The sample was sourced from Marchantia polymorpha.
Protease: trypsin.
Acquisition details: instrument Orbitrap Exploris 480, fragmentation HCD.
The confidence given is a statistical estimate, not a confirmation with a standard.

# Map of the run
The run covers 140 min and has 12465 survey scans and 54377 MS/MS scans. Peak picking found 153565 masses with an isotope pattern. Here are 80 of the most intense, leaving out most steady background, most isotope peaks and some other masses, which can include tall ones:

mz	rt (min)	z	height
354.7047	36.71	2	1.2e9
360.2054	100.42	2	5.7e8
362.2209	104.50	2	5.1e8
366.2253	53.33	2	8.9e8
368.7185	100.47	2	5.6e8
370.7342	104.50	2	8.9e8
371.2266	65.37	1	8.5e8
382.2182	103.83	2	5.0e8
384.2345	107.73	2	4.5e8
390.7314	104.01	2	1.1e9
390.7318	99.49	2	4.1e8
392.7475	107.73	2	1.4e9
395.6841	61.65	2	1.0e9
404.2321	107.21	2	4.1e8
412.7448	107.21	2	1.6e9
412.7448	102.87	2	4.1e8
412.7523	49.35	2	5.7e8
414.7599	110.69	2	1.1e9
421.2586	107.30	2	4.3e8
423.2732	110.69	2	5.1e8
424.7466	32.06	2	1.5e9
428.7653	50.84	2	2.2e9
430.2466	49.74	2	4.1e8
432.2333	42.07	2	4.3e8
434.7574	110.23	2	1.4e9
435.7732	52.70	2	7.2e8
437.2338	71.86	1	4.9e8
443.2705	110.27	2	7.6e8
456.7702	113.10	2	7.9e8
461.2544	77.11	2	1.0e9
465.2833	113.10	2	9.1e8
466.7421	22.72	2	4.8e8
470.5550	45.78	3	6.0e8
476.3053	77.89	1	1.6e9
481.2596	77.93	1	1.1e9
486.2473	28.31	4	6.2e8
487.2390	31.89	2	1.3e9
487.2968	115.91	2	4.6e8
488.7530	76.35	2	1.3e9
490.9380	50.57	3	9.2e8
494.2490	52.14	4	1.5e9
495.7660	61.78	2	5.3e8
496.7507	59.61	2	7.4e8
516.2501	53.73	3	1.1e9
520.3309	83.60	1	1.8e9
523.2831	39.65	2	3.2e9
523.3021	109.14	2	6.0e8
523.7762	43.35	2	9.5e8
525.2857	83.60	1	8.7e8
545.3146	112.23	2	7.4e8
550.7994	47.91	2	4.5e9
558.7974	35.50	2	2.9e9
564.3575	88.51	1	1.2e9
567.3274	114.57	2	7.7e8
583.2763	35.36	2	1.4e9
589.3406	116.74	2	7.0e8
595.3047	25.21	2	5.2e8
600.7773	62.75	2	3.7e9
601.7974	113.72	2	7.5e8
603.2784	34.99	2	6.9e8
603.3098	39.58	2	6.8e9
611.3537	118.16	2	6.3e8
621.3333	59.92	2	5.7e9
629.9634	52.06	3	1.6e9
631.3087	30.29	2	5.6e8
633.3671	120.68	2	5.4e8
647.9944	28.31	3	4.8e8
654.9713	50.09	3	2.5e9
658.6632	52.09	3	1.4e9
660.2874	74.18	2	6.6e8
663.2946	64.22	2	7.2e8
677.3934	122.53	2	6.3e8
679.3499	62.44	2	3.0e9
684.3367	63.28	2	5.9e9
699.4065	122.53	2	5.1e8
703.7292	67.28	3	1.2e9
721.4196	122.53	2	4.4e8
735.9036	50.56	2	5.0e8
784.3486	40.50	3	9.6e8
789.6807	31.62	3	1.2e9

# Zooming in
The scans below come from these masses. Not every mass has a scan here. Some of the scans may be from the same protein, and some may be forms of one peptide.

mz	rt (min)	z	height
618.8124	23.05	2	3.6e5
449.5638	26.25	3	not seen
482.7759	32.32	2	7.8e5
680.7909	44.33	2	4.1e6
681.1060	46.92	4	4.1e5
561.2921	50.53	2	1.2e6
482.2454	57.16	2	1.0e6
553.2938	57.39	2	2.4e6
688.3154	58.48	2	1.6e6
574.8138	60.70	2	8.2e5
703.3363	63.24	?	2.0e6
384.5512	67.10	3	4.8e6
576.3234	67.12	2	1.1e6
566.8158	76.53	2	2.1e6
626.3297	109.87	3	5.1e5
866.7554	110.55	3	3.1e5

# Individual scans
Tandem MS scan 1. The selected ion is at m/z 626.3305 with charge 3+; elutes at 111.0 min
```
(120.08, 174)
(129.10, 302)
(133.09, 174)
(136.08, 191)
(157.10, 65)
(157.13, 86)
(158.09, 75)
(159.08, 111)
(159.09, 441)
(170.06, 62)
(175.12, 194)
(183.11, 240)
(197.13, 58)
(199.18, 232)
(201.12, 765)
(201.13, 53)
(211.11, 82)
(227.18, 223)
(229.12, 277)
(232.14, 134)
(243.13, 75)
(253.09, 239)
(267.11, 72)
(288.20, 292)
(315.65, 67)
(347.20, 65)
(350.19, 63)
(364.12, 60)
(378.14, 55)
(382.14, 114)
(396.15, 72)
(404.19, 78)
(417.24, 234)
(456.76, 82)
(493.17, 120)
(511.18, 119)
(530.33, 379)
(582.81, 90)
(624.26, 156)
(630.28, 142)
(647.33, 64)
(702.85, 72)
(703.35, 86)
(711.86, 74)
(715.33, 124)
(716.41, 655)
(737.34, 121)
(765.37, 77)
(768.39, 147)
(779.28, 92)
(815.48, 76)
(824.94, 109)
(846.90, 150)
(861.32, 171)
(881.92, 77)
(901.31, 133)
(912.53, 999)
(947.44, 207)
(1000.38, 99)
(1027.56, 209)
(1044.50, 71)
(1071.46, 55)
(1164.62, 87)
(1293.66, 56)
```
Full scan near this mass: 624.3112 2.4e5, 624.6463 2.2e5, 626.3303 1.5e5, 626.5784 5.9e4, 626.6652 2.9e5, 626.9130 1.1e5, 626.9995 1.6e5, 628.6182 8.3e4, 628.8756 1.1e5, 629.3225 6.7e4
Peptide call: EVLLEEHDPVWLELR
Chance of being right: 0.99
Source protein: SM/Sec1-family protein (AXG93_4831s1540, A0A176WAF1)
Marked peaks: {"y1-NH3": 158.09, "imm. W": 159.09, "y1": 175.12, "internal PV": 197.13, "internal LL-CO": 199.18, "a2": 201.12, "b2-H2O": 211.11, "internal LL": 227.18, "b2": 229.12, "internal LE": 243.13, "internal HD": 253.09, "internal EH": 267.11, "y2": 288.20, "y5-NH3++": 350.19, "internal EHD-H2O": 364.12, "internal EEH-H2O": 378.14, "internal EHD": 382.14, "internal EEH": 396.15, "y3": 417.24, "internal EEHD": 511.18, "y4": 530.33, "y9++": 582.81, "y10++": 647.33, "y11-H2O++": 702.85, "y11-H2O++ iso1": 703.35, "y11++": 711.86, "y5": 716.41, "y12++": 768.39, "y6": 815.48, "y13++": 824.94, "y7": 912.53, "b8-H2O": 947.44, "y8": 1027.56, "b9-H2O": 1044.50, "y9": 1164.62, "y10": 1293.66}

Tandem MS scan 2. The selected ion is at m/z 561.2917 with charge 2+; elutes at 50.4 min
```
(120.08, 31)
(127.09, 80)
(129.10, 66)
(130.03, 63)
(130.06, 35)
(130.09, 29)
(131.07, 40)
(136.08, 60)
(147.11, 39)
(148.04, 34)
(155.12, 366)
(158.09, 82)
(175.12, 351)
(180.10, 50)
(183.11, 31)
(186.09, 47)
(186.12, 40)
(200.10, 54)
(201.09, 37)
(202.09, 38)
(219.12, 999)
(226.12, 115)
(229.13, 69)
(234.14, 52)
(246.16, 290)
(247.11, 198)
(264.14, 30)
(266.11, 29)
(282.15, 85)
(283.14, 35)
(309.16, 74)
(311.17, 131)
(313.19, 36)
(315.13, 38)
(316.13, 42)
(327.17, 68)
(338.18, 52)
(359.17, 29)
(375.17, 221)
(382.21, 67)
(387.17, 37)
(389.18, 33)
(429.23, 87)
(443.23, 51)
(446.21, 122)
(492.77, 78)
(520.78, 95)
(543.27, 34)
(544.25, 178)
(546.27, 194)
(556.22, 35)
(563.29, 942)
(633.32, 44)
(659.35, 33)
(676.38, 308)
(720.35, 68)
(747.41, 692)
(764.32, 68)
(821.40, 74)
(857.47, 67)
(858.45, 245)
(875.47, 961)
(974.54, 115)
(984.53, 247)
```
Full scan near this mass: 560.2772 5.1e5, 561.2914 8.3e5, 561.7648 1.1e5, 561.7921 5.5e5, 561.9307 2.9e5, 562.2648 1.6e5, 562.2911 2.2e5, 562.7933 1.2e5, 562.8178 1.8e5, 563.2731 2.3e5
Peptide call: M(+15.99)VQALPQYR
Chance of being right: 0.99
Source protein: SM/Sec1-family protein (AXG93_4831s1540, A0A176WAF1)
Marked peaks: {"imm. Y": 136.08, "y1-NH3": 158.09, "y1": 175.12, "b2-CH4SO": 183.11, "internal QA": 200.10, "a2": 219.12, "internal PQ": 226.12, "b2": 247.11, "y4++": 282.15, "b3-CH4SO": 311.17, "internal QAL": 313.19, "y2": 338.18, "b3": 375.17, "b4-CH4SO": 382.21, "internal PQY": 389.18, "b4": 446.21, "y4-NH3": 546.27, "y4": 563.29, "y5-NH3": 659.35, "y5": 676.38, "y6": 747.41, "y7-NH3": 858.45, "y7": 875.47, "y8": 974.54}

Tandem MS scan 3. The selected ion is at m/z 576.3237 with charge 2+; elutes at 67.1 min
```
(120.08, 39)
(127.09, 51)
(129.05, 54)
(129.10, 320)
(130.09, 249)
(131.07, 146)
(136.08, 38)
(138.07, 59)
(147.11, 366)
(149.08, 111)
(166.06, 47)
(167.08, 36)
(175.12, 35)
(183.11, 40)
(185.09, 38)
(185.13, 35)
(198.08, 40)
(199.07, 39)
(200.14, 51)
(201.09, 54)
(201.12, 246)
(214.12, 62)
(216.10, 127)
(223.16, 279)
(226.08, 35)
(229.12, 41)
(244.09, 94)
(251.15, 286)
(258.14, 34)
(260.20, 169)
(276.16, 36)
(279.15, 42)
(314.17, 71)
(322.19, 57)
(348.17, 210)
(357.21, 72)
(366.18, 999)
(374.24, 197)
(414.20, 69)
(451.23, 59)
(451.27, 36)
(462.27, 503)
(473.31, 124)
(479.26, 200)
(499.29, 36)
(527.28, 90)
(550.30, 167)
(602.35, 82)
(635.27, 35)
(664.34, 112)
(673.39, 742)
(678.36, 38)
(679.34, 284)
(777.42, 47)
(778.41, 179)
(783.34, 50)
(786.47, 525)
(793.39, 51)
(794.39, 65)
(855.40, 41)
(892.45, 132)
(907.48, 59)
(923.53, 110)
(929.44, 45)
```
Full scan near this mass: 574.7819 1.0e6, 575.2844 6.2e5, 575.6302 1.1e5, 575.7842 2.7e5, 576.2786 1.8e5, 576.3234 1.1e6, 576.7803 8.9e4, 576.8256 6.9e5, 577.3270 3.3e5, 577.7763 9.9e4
Peptide call: DLHIAEVNLK
Chance of being right: 0.99
Source protein: SM/Sec1-family protein (AXG93_4831s1540, A0A176WAF1)
Marked peaks: {"y1-H2O": 129.10, "y1-NH3": 130.09, "y1": 147.11, "internal IA": 185.13, "internal AE": 201.09, "a2": 201.12, "internal VN": 214.12, "internal LH-CO": 223.16, "b2": 229.12, "internal LH": 251.15, "y2": 260.20, "internal IAE": 314.17, "internal HIA": 322.19, "b3-H2O": 348.17, "y3-NH3": 357.21, "b3": 366.18, "y3": 374.24, "internal AEVN": 414.20, "internal HIAE": 451.23, "a4": 451.27, "y8++": 462.27, "y4": 473.31, "b4": 479.26, "b5": 550.30, "y5": 602.35, "y6": 673.39, "b6": 679.34, "b7": 778.41, "y7": 786.47, "b8": 892.45, "y8": 923.53}

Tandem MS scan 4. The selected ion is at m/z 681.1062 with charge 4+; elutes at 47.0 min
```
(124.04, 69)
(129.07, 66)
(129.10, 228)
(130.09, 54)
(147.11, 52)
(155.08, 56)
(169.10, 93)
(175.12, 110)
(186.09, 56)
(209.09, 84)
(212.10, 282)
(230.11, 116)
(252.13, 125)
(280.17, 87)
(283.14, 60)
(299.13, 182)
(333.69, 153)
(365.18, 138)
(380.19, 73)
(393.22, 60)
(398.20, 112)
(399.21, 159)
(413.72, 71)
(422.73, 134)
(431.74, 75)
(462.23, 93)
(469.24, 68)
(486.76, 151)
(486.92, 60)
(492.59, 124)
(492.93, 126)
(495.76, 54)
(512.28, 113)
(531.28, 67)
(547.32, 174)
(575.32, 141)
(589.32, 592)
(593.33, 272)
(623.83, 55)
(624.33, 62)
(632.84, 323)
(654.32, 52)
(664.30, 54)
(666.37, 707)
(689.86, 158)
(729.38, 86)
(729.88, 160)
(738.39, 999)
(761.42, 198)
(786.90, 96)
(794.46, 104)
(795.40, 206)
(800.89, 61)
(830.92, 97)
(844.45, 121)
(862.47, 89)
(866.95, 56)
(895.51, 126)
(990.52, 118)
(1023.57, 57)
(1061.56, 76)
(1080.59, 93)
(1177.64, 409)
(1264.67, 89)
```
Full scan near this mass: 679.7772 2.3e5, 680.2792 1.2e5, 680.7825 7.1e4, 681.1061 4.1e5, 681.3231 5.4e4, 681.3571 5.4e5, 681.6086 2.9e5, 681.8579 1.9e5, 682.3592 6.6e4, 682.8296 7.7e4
Peptide call: EPVGPLPATQAANPNSPGGATKPAVHSR
Chance of being right: 0.99
Source protein: SM/Sec1-family protein (AXG93_4831s1540, A0A176WAF1)
Marked peaks: {"internal GA": 129.07, "internal GP": 155.08, "internal PA": 169.10, "y1": 175.12, "internal AN": 186.09, "b2-H2O": 209.09, "internal NP": 212.10, "internal TQ": 230.11, "internal ANP": 283.14, "internal PNS": 299.13, "y6++": 333.69, "b4-H2O": 365.18, "y12+++": 393.22, "internal PATQ": 398.20, "y3": 399.21, "b5-H2O": 462.23, "internal PATQA": 469.24, "y15+++": 492.59, "y15+++ iso1": 492.93, "y10++": 512.28, "b6-H2O": 575.32, "y12++": 589.32, "b6": 593.33, "y13-H2O++": 623.83, "y13-H2O++ iso1": 624.33, "y13++": 632.84, "y6": 666.37, "y14++": 689.86, "y15-H2O++": 729.38, "y15-NH3++": 729.88, "y15++": 738.39, "b8": 761.42, "y16-NH3++": 786.90, "y7": 794.46, "y16++": 795.40, "y17++": 830.92, "b9-H2O": 844.45, "b9": 862.47, "y8": 895.51, "b10": 990.52, "y10": 1023.57, "b11": 1061.56, "y11": 1080.59, "y12": 1177.64, "y13": 1264.67}

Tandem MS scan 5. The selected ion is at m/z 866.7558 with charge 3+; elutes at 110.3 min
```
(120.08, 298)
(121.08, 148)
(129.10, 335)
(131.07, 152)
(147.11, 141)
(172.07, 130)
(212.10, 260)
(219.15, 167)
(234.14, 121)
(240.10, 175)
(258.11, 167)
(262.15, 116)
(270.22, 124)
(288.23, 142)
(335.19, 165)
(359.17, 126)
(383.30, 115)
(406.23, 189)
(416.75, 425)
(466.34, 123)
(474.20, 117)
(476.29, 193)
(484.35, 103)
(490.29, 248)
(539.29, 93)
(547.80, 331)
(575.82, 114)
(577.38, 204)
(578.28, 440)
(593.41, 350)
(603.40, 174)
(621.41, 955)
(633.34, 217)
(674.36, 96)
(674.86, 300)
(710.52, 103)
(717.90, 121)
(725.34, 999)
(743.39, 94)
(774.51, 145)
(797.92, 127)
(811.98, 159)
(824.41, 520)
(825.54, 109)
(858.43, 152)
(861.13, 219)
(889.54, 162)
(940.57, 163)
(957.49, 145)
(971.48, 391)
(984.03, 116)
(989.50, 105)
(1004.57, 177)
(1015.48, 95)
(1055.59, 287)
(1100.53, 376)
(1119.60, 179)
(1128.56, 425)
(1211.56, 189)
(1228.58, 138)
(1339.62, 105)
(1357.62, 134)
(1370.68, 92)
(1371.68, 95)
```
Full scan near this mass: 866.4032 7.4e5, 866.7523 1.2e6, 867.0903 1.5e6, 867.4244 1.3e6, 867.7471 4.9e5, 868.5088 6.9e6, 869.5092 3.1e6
Peptide call: IKDEGLSDVGNLEQEFVFGDATSK
Chance of being right: 0.99
Source protein: SM/Sec1-family protein (AXG93_4831s1540, A0A176WAF1)
Marked peaks: {"imm. F": 120.08, "y1-H2O": 129.10, "y1": 147.11, "y2": 234.14, "y3": 335.19, "y4": 406.23, "y6": 578.28, "y7": 725.34, "b7": 743.39, "y8": 824.41, "b8": 858.43, "b9": 957.49, "y9": 971.48, "y10": 1100.53, "b11": 1128.56, "y11-NH3": 1211.56, "y11": 1228.58, "y12-H2O": 1339.62, "y12": 1357.62, "b13": 1370.68, "b13 iso1": 1371.68}

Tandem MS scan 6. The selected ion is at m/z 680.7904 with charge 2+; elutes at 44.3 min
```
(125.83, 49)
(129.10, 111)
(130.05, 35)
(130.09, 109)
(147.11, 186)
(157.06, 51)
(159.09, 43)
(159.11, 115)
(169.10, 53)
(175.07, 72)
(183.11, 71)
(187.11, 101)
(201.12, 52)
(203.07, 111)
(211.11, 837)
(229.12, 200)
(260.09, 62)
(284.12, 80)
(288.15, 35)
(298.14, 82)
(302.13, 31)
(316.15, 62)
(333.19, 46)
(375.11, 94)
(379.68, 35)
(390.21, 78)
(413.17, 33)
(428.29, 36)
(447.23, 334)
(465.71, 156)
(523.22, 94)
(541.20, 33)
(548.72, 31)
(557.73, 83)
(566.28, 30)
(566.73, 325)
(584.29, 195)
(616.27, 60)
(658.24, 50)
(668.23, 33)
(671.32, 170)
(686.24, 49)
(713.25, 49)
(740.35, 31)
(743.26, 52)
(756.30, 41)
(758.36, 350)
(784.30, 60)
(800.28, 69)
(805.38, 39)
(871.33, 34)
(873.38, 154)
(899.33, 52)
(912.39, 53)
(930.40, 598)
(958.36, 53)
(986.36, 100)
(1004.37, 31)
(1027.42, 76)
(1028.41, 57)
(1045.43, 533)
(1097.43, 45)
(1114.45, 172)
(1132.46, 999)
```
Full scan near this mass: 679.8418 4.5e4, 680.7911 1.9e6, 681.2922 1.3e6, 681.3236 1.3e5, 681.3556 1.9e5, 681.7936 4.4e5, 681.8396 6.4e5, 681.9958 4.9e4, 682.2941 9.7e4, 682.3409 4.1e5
Peptide call: (+42.01)-SVSDGDSSHGGWK
Chance of being right: 0.99
Source protein: SM/Sec1-family protein (AXG93_4831s1540, A0A176WAF1)
Marked peaks: {"y1-H2O": 129.10, "b1": 130.05, "y1-NH3": 130.09, "y1": 147.11, "internal SS-H2O": 157.06, "imm. W": 159.09, "internal VS-CO": 159.11, "internal VS-H2O": 169.10, "internal SS": 175.07, "internal VS": 187.11, "a2": 201.12, "internal SD": 203.07, "b2-H2O": 211.11, "b2": 229.12, "internal SDG": 260.09, "internal VSD-H2O": 284.12, "a3": 288.15, "b3-H2O": 298.14, "internal VSD": 302.13, "b3": 316.15, "y2": 333.19, "internal SDGD": 375.11, "y7++": 379.68, "y3": 390.21, "b4-H2O": 413.17, "y4": 447.23, "y9++": 465.71, "y10++": 523.22, "y11-H2O++": 557.73, "y11++": 566.73, "y5": 584.29, "y12++": 616.27, "y6": 671.32, "y7-H2O": 740.35, "y7": 758.36, "y8": 873.38, "y9-H2O": 912.39, "y9": 930.40, "y10-H2O": 1027.42, "y10": 1045.43, "y11-H2O": 1114.45, "y11": 1132.46}

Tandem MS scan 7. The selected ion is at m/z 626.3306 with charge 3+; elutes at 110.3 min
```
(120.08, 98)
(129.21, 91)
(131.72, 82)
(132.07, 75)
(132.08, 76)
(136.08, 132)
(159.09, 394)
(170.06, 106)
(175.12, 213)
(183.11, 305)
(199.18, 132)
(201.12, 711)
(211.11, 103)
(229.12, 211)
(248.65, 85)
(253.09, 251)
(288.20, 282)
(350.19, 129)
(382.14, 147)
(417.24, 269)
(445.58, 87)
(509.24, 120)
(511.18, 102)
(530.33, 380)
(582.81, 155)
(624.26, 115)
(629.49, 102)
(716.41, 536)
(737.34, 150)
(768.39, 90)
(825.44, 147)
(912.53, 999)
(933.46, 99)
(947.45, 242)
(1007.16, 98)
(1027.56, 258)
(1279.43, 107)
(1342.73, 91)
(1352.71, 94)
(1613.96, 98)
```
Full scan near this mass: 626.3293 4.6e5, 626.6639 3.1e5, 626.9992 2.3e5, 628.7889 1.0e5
Same precursor as scan 1. Shared peaks include scan 1's y2, y3, y4, y5, y7, y8, y9++ and y12++.
Peptide call: EVLLEEHDPVWLELR
Chance of being right: 0.99
Source protein: SM/Sec1-family protein (AXG93_4831s1540, A0A176WAF1)
Marked peaks: {"imm. W": 159.09, "y1": 175.12, "a2": 201.12, "b2-H2O": 211.11, "b2": 229.12, "internal HD": 253.09, "y2": 288.20, "y5-NH3++": 350.19, "internal EHD": 382.14, "y3": 417.24, "internal LEEH": 509.24, "internal EEHD": 511.18, "y4": 530.33, "y9++": 582.81, "y5": 716.41, "y12++": 768.39, "y7": 912.53, "b8-H2O": 947.45, "y8": 1027.56}

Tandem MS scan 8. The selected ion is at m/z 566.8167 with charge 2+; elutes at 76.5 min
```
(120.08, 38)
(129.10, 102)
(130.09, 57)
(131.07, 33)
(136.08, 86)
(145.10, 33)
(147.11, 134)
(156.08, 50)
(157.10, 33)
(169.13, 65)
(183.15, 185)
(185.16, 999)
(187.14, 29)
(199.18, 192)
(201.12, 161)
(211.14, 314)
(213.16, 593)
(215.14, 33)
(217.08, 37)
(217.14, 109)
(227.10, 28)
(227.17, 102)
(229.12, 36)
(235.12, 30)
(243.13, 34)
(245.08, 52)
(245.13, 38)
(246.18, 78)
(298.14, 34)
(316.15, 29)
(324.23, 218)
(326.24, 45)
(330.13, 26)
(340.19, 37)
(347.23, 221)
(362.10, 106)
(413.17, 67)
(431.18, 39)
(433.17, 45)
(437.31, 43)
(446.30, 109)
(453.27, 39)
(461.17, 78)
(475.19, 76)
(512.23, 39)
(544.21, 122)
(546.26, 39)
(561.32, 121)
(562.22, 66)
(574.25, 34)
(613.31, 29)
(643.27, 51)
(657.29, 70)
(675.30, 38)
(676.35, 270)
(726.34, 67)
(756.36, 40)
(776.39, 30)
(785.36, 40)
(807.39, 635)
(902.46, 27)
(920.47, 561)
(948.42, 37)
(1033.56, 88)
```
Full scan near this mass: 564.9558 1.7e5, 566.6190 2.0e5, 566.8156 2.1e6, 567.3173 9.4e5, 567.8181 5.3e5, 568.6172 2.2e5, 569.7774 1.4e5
Peptide call: VLIMDDVTVK
Chance of being right: 0.99
Source protein: SM/Sec1-family protein (AXG93_4831s1540, A0A176WAF1)
Marked peaks: {"y1-H2O": 129.10, "y1-NH3": 130.09, "y1": 147.11, "a2": 185.16, "internal LI-CO": 199.18, "internal VT": 201.12, "b2": 213.16, "internal IM-CO": 217.14, "internal LI": 227.17, "internal IM": 245.13, "y2": 246.18, "internal DVT-H2O": 298.14, "internal DVT": 316.15, "b3": 326.24, "internal DDV": 330.13, "y3": 347.23, "internal MDD": 362.10, "internal DDVT": 431.18, "y4": 446.30, "internal MDDV": 461.17, "internal IMDD": 475.19, "y5": 561.32, "y6": 676.35, "y7": 807.39, "y8-H2O": 902.46, "y8": 920.47, "y9": 1033.56}

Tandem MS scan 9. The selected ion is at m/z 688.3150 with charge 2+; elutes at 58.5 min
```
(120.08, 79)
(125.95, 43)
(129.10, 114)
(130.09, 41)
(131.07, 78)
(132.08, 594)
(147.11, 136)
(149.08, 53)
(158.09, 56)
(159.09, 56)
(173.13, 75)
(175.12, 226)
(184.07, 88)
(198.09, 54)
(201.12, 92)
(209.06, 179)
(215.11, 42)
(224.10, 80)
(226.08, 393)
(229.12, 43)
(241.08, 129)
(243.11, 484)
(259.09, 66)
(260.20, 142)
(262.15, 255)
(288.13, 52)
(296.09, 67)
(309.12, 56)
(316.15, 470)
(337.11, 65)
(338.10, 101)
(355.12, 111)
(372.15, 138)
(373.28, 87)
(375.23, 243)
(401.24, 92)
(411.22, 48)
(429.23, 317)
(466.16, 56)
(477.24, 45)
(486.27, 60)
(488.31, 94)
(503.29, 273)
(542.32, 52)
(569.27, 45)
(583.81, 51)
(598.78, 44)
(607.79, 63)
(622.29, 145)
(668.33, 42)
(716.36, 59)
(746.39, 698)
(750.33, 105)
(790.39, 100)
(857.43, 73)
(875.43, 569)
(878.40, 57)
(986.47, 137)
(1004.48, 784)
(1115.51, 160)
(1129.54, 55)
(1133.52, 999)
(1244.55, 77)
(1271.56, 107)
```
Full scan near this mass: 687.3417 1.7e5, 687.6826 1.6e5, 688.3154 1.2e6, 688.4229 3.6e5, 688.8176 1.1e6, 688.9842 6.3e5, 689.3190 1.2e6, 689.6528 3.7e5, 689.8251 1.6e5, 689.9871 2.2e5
Peptide call: NQEEEGWQLSR
Chance of being right: 0.99
Source protein: SM/Sec1-family protein (AXG93_4831s1540, A0A176WAF1)
Marked peaks: {"y1-NH3": 158.09, "imm. W": 159.09, "internal LS-CO": 173.13, "y1": 175.12, "internal LS": 201.12, "a2": 215.11, "b2-NH3": 226.08, "internal EE-H2O": 241.08, "b2": 243.11, "internal EE": 259.09, "y2": 262.15, "b3-NH3": 355.12, "b3": 372.15, "y3": 375.23, "y4-NH3": 486.27, "y4": 503.29, "y10-H2O++": 622.29, "y6": 746.39, "y7-H2O": 857.43, "y7": 875.43, "y8-H2O": 986.47, "y8": 1004.48, "y9-H2O": 1115.51, "y9": 1133.52, "y10-NH3": 1244.55}

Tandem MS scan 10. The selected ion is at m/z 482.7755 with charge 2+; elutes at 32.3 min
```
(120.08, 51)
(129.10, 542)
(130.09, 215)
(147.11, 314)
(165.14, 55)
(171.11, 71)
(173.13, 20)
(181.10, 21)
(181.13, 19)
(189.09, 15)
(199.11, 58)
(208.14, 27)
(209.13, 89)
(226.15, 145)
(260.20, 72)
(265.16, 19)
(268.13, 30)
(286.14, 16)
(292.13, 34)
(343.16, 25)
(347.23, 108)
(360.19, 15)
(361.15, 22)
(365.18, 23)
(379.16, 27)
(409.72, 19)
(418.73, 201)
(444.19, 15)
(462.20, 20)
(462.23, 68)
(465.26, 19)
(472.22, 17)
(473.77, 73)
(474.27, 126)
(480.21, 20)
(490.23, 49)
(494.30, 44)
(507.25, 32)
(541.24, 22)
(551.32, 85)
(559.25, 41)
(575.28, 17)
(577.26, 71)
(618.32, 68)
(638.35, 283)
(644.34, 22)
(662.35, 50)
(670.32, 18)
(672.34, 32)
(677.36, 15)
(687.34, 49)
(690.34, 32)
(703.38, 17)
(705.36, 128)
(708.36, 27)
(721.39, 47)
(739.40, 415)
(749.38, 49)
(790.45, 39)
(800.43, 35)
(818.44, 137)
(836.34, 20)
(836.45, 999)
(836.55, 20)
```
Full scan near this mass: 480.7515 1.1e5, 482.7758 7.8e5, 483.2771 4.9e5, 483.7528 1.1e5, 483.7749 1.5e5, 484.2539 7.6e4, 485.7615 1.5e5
Peptide call: KPTSGFSLK
Chance of being right: 0.99
Source protein: SM/Sec1-family protein (AXG93_4831s1540, A0A176WAF1)
Marked peaks: {"imm. F": 120.08, "y1-H2O": 129.10, "y1-NH3": 130.09, "y1": 147.11, "internal TS": 189.09, "b4-NH3++": 199.11, "b2-H2O": 208.14, "b2-NH3": 209.13, "b2": 226.15, "y2": 260.20, "internal PTS-H2O": 268.13, "internal PTS": 286.14, "internal SGF": 292.13, "internal PTSG": 343.16, "y3": 347.23, "internal SGFS": 379.16, "b8++": 409.72, "y8++": 418.73, "precursor-H2O++": 473.77, "precursor-NH3++": 474.27, "internal PTSGF": 490.23, "y4": 494.30, "y5": 551.32, "internal PTSGFS": 577.26, "b6": 618.32, "y6": 638.35, "a7": 677.36, "b7-H2O": 687.34, "b7": 705.36, "y7-H2O": 721.39, "y7": 739.40, "a8": 790.45, "b8-H2O": 800.43, "b8": 818.44, "y8": 836.45}

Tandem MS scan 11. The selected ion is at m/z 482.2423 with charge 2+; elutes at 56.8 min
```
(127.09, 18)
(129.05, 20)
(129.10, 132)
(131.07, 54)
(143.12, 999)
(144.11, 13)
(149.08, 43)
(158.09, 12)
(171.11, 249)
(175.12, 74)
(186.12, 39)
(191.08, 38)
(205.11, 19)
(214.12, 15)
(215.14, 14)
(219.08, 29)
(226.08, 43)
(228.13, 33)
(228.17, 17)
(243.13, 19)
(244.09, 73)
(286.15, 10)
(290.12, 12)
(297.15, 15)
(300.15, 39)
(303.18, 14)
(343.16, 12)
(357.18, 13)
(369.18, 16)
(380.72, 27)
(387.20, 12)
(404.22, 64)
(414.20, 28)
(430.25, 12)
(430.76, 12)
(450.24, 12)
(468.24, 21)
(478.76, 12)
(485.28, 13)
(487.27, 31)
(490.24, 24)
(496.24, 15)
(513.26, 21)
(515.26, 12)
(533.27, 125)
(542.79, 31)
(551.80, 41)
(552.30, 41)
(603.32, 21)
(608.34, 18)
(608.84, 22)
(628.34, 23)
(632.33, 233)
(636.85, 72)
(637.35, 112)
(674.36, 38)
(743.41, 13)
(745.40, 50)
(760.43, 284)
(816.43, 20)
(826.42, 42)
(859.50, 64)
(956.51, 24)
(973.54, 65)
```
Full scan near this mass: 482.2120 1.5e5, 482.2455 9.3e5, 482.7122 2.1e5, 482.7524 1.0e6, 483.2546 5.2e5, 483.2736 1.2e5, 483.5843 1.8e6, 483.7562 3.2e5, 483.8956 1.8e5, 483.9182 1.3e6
Peptide call: M(+15.99)AAALWER
Chance of being right: 0.80
Source protein: SM/Sec1-family protein (AXG93_4831s1540, A0A176WAF1), if the peptide is right
Marked peaks: {"y1-NH3": 158.09, "y1": 175.12, "a2": 191.08, "b2": 219.08, "y2-H2O": 286.15, "b3": 290.12, "b4-CH4SO": 297.15, "precursor-CH4SO++": 450.24, "y3": 490.24, "y4": 603.32, "y5": 674.36, "y6": 745.40, "y7": 816.43}
Likely also present: GLGLENVKVETQR (3+), giving b2 171.11, b3 228.13, y2 303.18, y3 404.22, y4 533.27, y5 632.33, y6 760.43, y7 859.50, y8 973.54

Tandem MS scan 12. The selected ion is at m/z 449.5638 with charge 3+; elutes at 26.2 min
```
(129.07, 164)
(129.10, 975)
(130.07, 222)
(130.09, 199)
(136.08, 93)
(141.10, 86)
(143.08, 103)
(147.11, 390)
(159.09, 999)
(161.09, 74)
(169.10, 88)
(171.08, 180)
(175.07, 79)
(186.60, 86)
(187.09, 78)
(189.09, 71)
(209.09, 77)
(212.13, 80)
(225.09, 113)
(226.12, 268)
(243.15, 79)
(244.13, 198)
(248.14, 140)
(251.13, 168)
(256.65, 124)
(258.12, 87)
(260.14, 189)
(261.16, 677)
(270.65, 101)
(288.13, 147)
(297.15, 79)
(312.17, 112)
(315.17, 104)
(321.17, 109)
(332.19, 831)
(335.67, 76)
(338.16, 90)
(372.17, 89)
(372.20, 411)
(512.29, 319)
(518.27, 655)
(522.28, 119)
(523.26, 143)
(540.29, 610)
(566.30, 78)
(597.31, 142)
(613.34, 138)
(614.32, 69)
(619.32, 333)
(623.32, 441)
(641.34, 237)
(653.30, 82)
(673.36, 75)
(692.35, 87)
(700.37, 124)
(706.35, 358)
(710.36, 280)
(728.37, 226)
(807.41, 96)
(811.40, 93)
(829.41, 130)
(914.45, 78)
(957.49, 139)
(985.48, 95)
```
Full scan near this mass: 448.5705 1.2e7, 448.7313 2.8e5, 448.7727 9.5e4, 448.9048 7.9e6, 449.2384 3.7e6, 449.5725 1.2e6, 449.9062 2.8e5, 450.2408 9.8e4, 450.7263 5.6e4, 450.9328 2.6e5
Peptide call: TNRPATSTWANK
Chance of being right: 0.99
Source protein: SM/Sec1-family protein (AXG93_4831s1540, A0A176WAF1)
Marked peaks: {"y1-H2O": 129.10, "y1-NH3": 130.09, "internal PA-CO": 141.10, "y1": 147.11, "imm. W": 159.09, "internal TS-CO": 161.09, "internal PA": 169.10, "internal TS-H2O": 171.08, "b3++": 186.60, "internal TS": 189.09, "y2-H2O": 243.15, "y2-NH3": 244.13, "y4-NH3++": 251.13, "internal WA": 258.12, "internal TW-CO": 260.14, "y2": 261.16, "b5++": 270.65, "internal TW": 288.13, "b6-H2O++": 312.17, "y3-NH3": 315.17, "b6++": 321.17, "y3": 332.19, "b3": 372.20, "a5": 512.29, "y4": 518.27, "b5-H2O": 522.28, "b5-NH3": 523.26, "b5": 540.29, "y10++": 566.30, "a6": 613.34, "y11-H2O++": 614.32, "y5": 619.32, "y11++": 623.32, "b6": 641.34, "a7": 700.37, "y6": 706.35, "b7-H2O": 710.36, "b7": 728.37, "y7": 807.41, "b8-H2O": 811.40, "b8": 829.41}

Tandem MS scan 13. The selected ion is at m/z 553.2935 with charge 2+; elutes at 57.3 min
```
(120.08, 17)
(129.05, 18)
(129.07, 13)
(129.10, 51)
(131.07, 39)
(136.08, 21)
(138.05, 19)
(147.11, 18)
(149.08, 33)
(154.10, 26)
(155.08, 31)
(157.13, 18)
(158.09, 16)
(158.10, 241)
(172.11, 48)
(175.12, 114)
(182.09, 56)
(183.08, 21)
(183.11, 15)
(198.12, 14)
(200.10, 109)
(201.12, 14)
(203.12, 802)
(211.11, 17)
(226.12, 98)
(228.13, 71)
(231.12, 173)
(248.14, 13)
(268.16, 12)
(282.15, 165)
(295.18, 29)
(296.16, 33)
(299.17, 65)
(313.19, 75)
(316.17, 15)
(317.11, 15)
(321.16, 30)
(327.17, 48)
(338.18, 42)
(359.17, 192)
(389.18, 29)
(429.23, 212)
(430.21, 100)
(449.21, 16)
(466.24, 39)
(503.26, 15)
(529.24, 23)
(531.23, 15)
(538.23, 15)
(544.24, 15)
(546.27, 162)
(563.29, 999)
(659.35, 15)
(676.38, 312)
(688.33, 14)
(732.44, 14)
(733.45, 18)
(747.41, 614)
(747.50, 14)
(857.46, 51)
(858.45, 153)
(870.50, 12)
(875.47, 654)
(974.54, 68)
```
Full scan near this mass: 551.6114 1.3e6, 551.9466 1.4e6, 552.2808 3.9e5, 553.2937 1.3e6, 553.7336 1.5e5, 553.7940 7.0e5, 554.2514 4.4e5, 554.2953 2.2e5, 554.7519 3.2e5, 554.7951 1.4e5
Relative to scan 2, this peptide measures about 16.00 Da lighter. Shared peaks include that scan's y1, y2, y4, y4++, y5, y6, y7 and y8. Moved by the same mass: scan 2's b2 to 231.12, b3 to 359.17, b4 to 430.21.
Peptide call: MVQALPQYR
Chance of being right: 0.99
Source protein: SM/Sec1-family protein (AXG93_4831s1540, A0A176WAF1)
Marked peaks: {"imm. Y": 136.08, "y1-NH3": 158.09, "internal QA-CO": 172.11, "y1": 175.12, "internal PQ-CO": 198.12, "internal QA": 200.10, "a2": 203.12, "internal PQ": 226.12, "internal VQ": 228.13, "b2": 231.12, "y4++": 282.15, "internal VQA": 299.17, "internal QAL": 313.19, "y2-NH3": 321.16, "y2": 338.18, "b3": 359.17, "internal PQY": 389.18, "b4": 430.21, "y3-NH3": 449.21, "y3": 466.24, "y4-NH3": 546.27, "y4": 563.29, "y5-NH3": 659.35, "y5": 676.38, "y6": 747.41, "y7-NH3": 858.45, "y7": 875.47, "y8": 974.54}

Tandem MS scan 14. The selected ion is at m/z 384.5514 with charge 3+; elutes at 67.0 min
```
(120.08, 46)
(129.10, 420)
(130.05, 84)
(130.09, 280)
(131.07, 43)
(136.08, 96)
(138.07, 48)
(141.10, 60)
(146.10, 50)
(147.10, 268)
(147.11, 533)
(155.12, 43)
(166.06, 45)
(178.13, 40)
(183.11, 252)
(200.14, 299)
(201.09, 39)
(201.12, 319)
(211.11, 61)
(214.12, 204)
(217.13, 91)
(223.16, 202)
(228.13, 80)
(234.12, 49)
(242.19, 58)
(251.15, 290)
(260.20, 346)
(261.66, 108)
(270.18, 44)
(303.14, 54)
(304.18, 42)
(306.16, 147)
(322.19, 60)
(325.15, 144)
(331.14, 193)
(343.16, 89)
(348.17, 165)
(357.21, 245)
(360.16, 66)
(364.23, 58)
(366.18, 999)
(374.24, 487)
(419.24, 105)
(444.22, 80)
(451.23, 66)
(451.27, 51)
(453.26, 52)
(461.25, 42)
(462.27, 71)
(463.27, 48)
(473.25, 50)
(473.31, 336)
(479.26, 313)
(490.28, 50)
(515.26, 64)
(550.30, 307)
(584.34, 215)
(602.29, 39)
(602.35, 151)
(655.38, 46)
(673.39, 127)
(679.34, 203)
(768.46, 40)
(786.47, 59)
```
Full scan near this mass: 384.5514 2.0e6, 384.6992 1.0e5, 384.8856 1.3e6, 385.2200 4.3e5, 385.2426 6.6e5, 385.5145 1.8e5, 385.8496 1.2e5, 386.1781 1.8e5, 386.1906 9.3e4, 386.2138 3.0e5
The same neutral mass as scan 3, in a different charge state and at about the same time. Shared peaks include that scan's y1, y2, y3, y4, y5, y6, y7 and y8++.
Peptide call: DLHIAEVNLK
Chance of being right: 0.99
Source protein: SM/Sec1-family protein (AXG93_4831s1540, A0A176WAF1)
Marked peaks: {"y1-H2O": 129.10, "y1-NH3": 130.09, "y1": 147.11, "internal NL-CO": 200.14, "internal AE": 201.09, "a2": 201.12, "b2-H2O": 211.11, "internal VN": 214.12, "internal LH-CO": 223.16, "internal NL": 228.13, "y2-H2O": 242.19, "internal LH": 251.15, "y2": 260.20, "internal HIA": 322.19, "internal EVN-H2O": 325.15, "internal EVN": 343.16, "b3-H2O": 348.17, "y3-NH3": 357.21, "internal LHI": 364.23, "b3": 366.18, "y3": 374.24, "internal HIAE": 451.23, "a4": 451.27, "y8-H2O++": 453.26, "b4-H2O": 461.25, "y8++": 462.27, "y4": 473.31, "b4": 479.26, "b5": 550.30, "y5-H2O": 584.34, "y5": 602.35, "y6-H2O": 655.38, "y6": 673.39, "b6": 679.34, "y7-H2O": 768.46, "y7": 786.47}

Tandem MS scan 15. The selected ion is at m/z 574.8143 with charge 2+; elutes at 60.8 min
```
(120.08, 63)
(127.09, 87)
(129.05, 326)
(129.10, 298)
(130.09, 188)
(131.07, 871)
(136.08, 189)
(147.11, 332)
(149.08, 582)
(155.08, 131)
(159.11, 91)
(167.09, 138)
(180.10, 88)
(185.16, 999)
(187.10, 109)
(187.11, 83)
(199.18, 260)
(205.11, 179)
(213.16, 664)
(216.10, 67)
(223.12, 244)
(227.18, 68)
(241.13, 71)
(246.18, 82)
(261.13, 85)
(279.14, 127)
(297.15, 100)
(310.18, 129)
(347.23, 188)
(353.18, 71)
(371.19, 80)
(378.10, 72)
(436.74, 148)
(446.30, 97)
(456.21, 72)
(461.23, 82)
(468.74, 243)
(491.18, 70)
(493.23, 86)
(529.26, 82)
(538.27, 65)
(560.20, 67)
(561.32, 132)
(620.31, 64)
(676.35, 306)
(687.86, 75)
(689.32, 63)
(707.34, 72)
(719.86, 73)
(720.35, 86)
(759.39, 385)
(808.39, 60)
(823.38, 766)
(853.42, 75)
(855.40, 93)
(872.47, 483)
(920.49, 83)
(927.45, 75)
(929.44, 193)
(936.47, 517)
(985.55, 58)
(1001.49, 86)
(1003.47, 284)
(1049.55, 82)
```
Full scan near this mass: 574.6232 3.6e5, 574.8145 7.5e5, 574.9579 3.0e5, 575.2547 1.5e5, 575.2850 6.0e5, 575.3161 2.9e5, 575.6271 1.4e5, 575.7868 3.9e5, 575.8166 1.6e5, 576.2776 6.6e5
Compared with scan 8, this peptide measures about 16.00 Da heavier. Recurring here: that scan's b2, y1, y2, y3, y4, y5 and y6. Moved by the same mass: scan 8's y7 to 823.38, y8 to 936.47, y9 to 1049.55.
Peptide call: VLIM(+15.99)DDVTVK
Chance of being right: 0.99
Source protein: SM/Sec1-family protein (AXG93_4831s1540, A0A176WAF1)
Marked peaks: {"y1-H2O": 129.10, "y1-NH3": 130.09, "y1": 147.11, "a2": 185.16, "b2": 213.16, "y2": 246.18, "y3": 347.23, "internal M(+15.99)DD": 378.10, "y8-CH4SO++": 436.74, "y4": 446.30, "y8++": 468.74, "internal IM(+15.99)DD": 491.18, "y5": 561.32, "y6": 676.35, "y7-CH4SO": 759.39, "y7": 823.38, "y8-CH4SO": 872.47, "y8": 936.47, "y9-CH4SO": 985.55, "y9": 1049.55}

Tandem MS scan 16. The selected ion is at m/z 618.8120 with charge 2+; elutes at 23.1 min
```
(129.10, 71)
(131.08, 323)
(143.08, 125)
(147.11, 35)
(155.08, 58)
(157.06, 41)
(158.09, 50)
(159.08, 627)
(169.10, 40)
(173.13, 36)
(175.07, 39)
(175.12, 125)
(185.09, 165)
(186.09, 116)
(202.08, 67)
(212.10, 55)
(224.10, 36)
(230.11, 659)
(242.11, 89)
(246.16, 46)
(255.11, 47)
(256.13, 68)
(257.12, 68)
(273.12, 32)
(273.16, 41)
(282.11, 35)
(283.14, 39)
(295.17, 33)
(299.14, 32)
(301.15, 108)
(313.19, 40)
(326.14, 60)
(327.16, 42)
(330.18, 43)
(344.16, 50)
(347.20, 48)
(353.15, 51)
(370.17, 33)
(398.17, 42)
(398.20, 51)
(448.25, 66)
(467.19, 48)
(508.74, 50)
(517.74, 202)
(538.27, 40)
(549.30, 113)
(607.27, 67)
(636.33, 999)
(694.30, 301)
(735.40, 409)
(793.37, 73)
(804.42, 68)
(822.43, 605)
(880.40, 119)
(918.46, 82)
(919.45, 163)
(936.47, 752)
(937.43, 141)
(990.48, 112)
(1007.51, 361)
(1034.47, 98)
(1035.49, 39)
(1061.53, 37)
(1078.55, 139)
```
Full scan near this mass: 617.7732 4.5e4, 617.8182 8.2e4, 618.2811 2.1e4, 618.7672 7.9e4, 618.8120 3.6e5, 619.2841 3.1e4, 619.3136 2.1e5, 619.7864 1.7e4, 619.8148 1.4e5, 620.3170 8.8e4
Peptide call: SAAANSVSTTTAR
Chance of being right: 0.99
Source protein: SM/Sec1-family protein (AXG93_4831s1540, A0A176WAF1)
Marked peaks: {"a2": 131.08, "internal AA": 143.08, "y1-NH3": 158.09, "b2": 159.08, "y1": 175.12, "internal AN": 186.09, "internal NS": 202.08, "b3-H2O": 212.10, "b3": 230.11, "y2": 246.16, "internal ANS-H2O": 255.11, "internal AAN": 257.12, "internal ANS": 273.12, "a4": 273.16, "b4-H2O": 283.14, "b4": 301.15, "y3-NH3": 330.18, "internal AANS": 344.16, "y3": 347.20, "b5-NH3": 398.17, "y4": 448.25, "y5": 549.30, "y6": 636.33, "y7": 735.40, "y8-H2O": 804.42, "y8": 822.43, "y9-H2O": 918.46, "y9-NH3": 919.45, "y9": 936.47, "y10-NH3": 990.48, "y10": 1007.51, "y11-NH3": 1061.53, "y11": 1078.55}

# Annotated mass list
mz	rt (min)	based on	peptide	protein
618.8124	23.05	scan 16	SAAANSVSTTTAR	SM/Sec1-family protein (A0A176WAF1)
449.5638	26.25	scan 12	TNRPATSTWANK	SM/Sec1-family protein (A0A176WAF1)
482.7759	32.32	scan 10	KPTSGFSLK	SM/Sec1-family protein (A0A176WAF1)
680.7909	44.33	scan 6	(+42.01)-SVSDGDSSHGGWK	SM/Sec1-family protein (A0A176WAF1)
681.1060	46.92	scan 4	EPVGPLPATQAANPNSPGGATKPAVHSR	SM/Sec1-family protein (A0A176WAF1)
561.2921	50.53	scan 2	M(+15.99)VQALPQYR	SM/Sec1-family protein (A0A176WAF1)
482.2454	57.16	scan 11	M(+15.99)AAALWER (uncertain)	SM/Sec1-family protein (A0A176WAF1), if the peptide is right
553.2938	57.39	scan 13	MVQALPQYR	SM/Sec1-family protein (A0A176WAF1)
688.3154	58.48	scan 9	NQEEEGWQLSR	SM/Sec1-family protein (A0A176WAF1)
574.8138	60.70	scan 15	VLIM(+15.99)DDVTVK	SM/Sec1-family protein (A0A176WAF1)
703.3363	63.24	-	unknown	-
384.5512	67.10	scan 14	DLHIAEVNLK	SM/Sec1-family protein (A0A176WAF1)
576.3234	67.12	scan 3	DLHIAEVNLK	SM/Sec1-family protein (A0A176WAF1)
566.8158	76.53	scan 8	VLIMDDVTVK	SM/Sec1-family protein (A0A176WAF1)
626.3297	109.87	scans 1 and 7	EVLLEEHDPVWLELR	SM/Sec1-family protein (A0A176WAF1)
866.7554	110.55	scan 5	IKDEGLSDVGNLEQEFVFGDATSK	SM/Sec1-family protein (A0A176WAF1)

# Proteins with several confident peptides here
- Scans 1, 2, 3, 4, 5, 6, 7, 8, 9, 10, 12, 13, 14, 15 and 16: 11 peptides of SM/Sec1-family protein (AXG93_4831s1540, A0A176WAF1). These scans cover residues 2-14, 42-51, 210-222, 304-328, 363-371, 391-414, 481-489, 504-514, 541-568 and 570-581 of its 663 residues. Scan 11 may belong here too.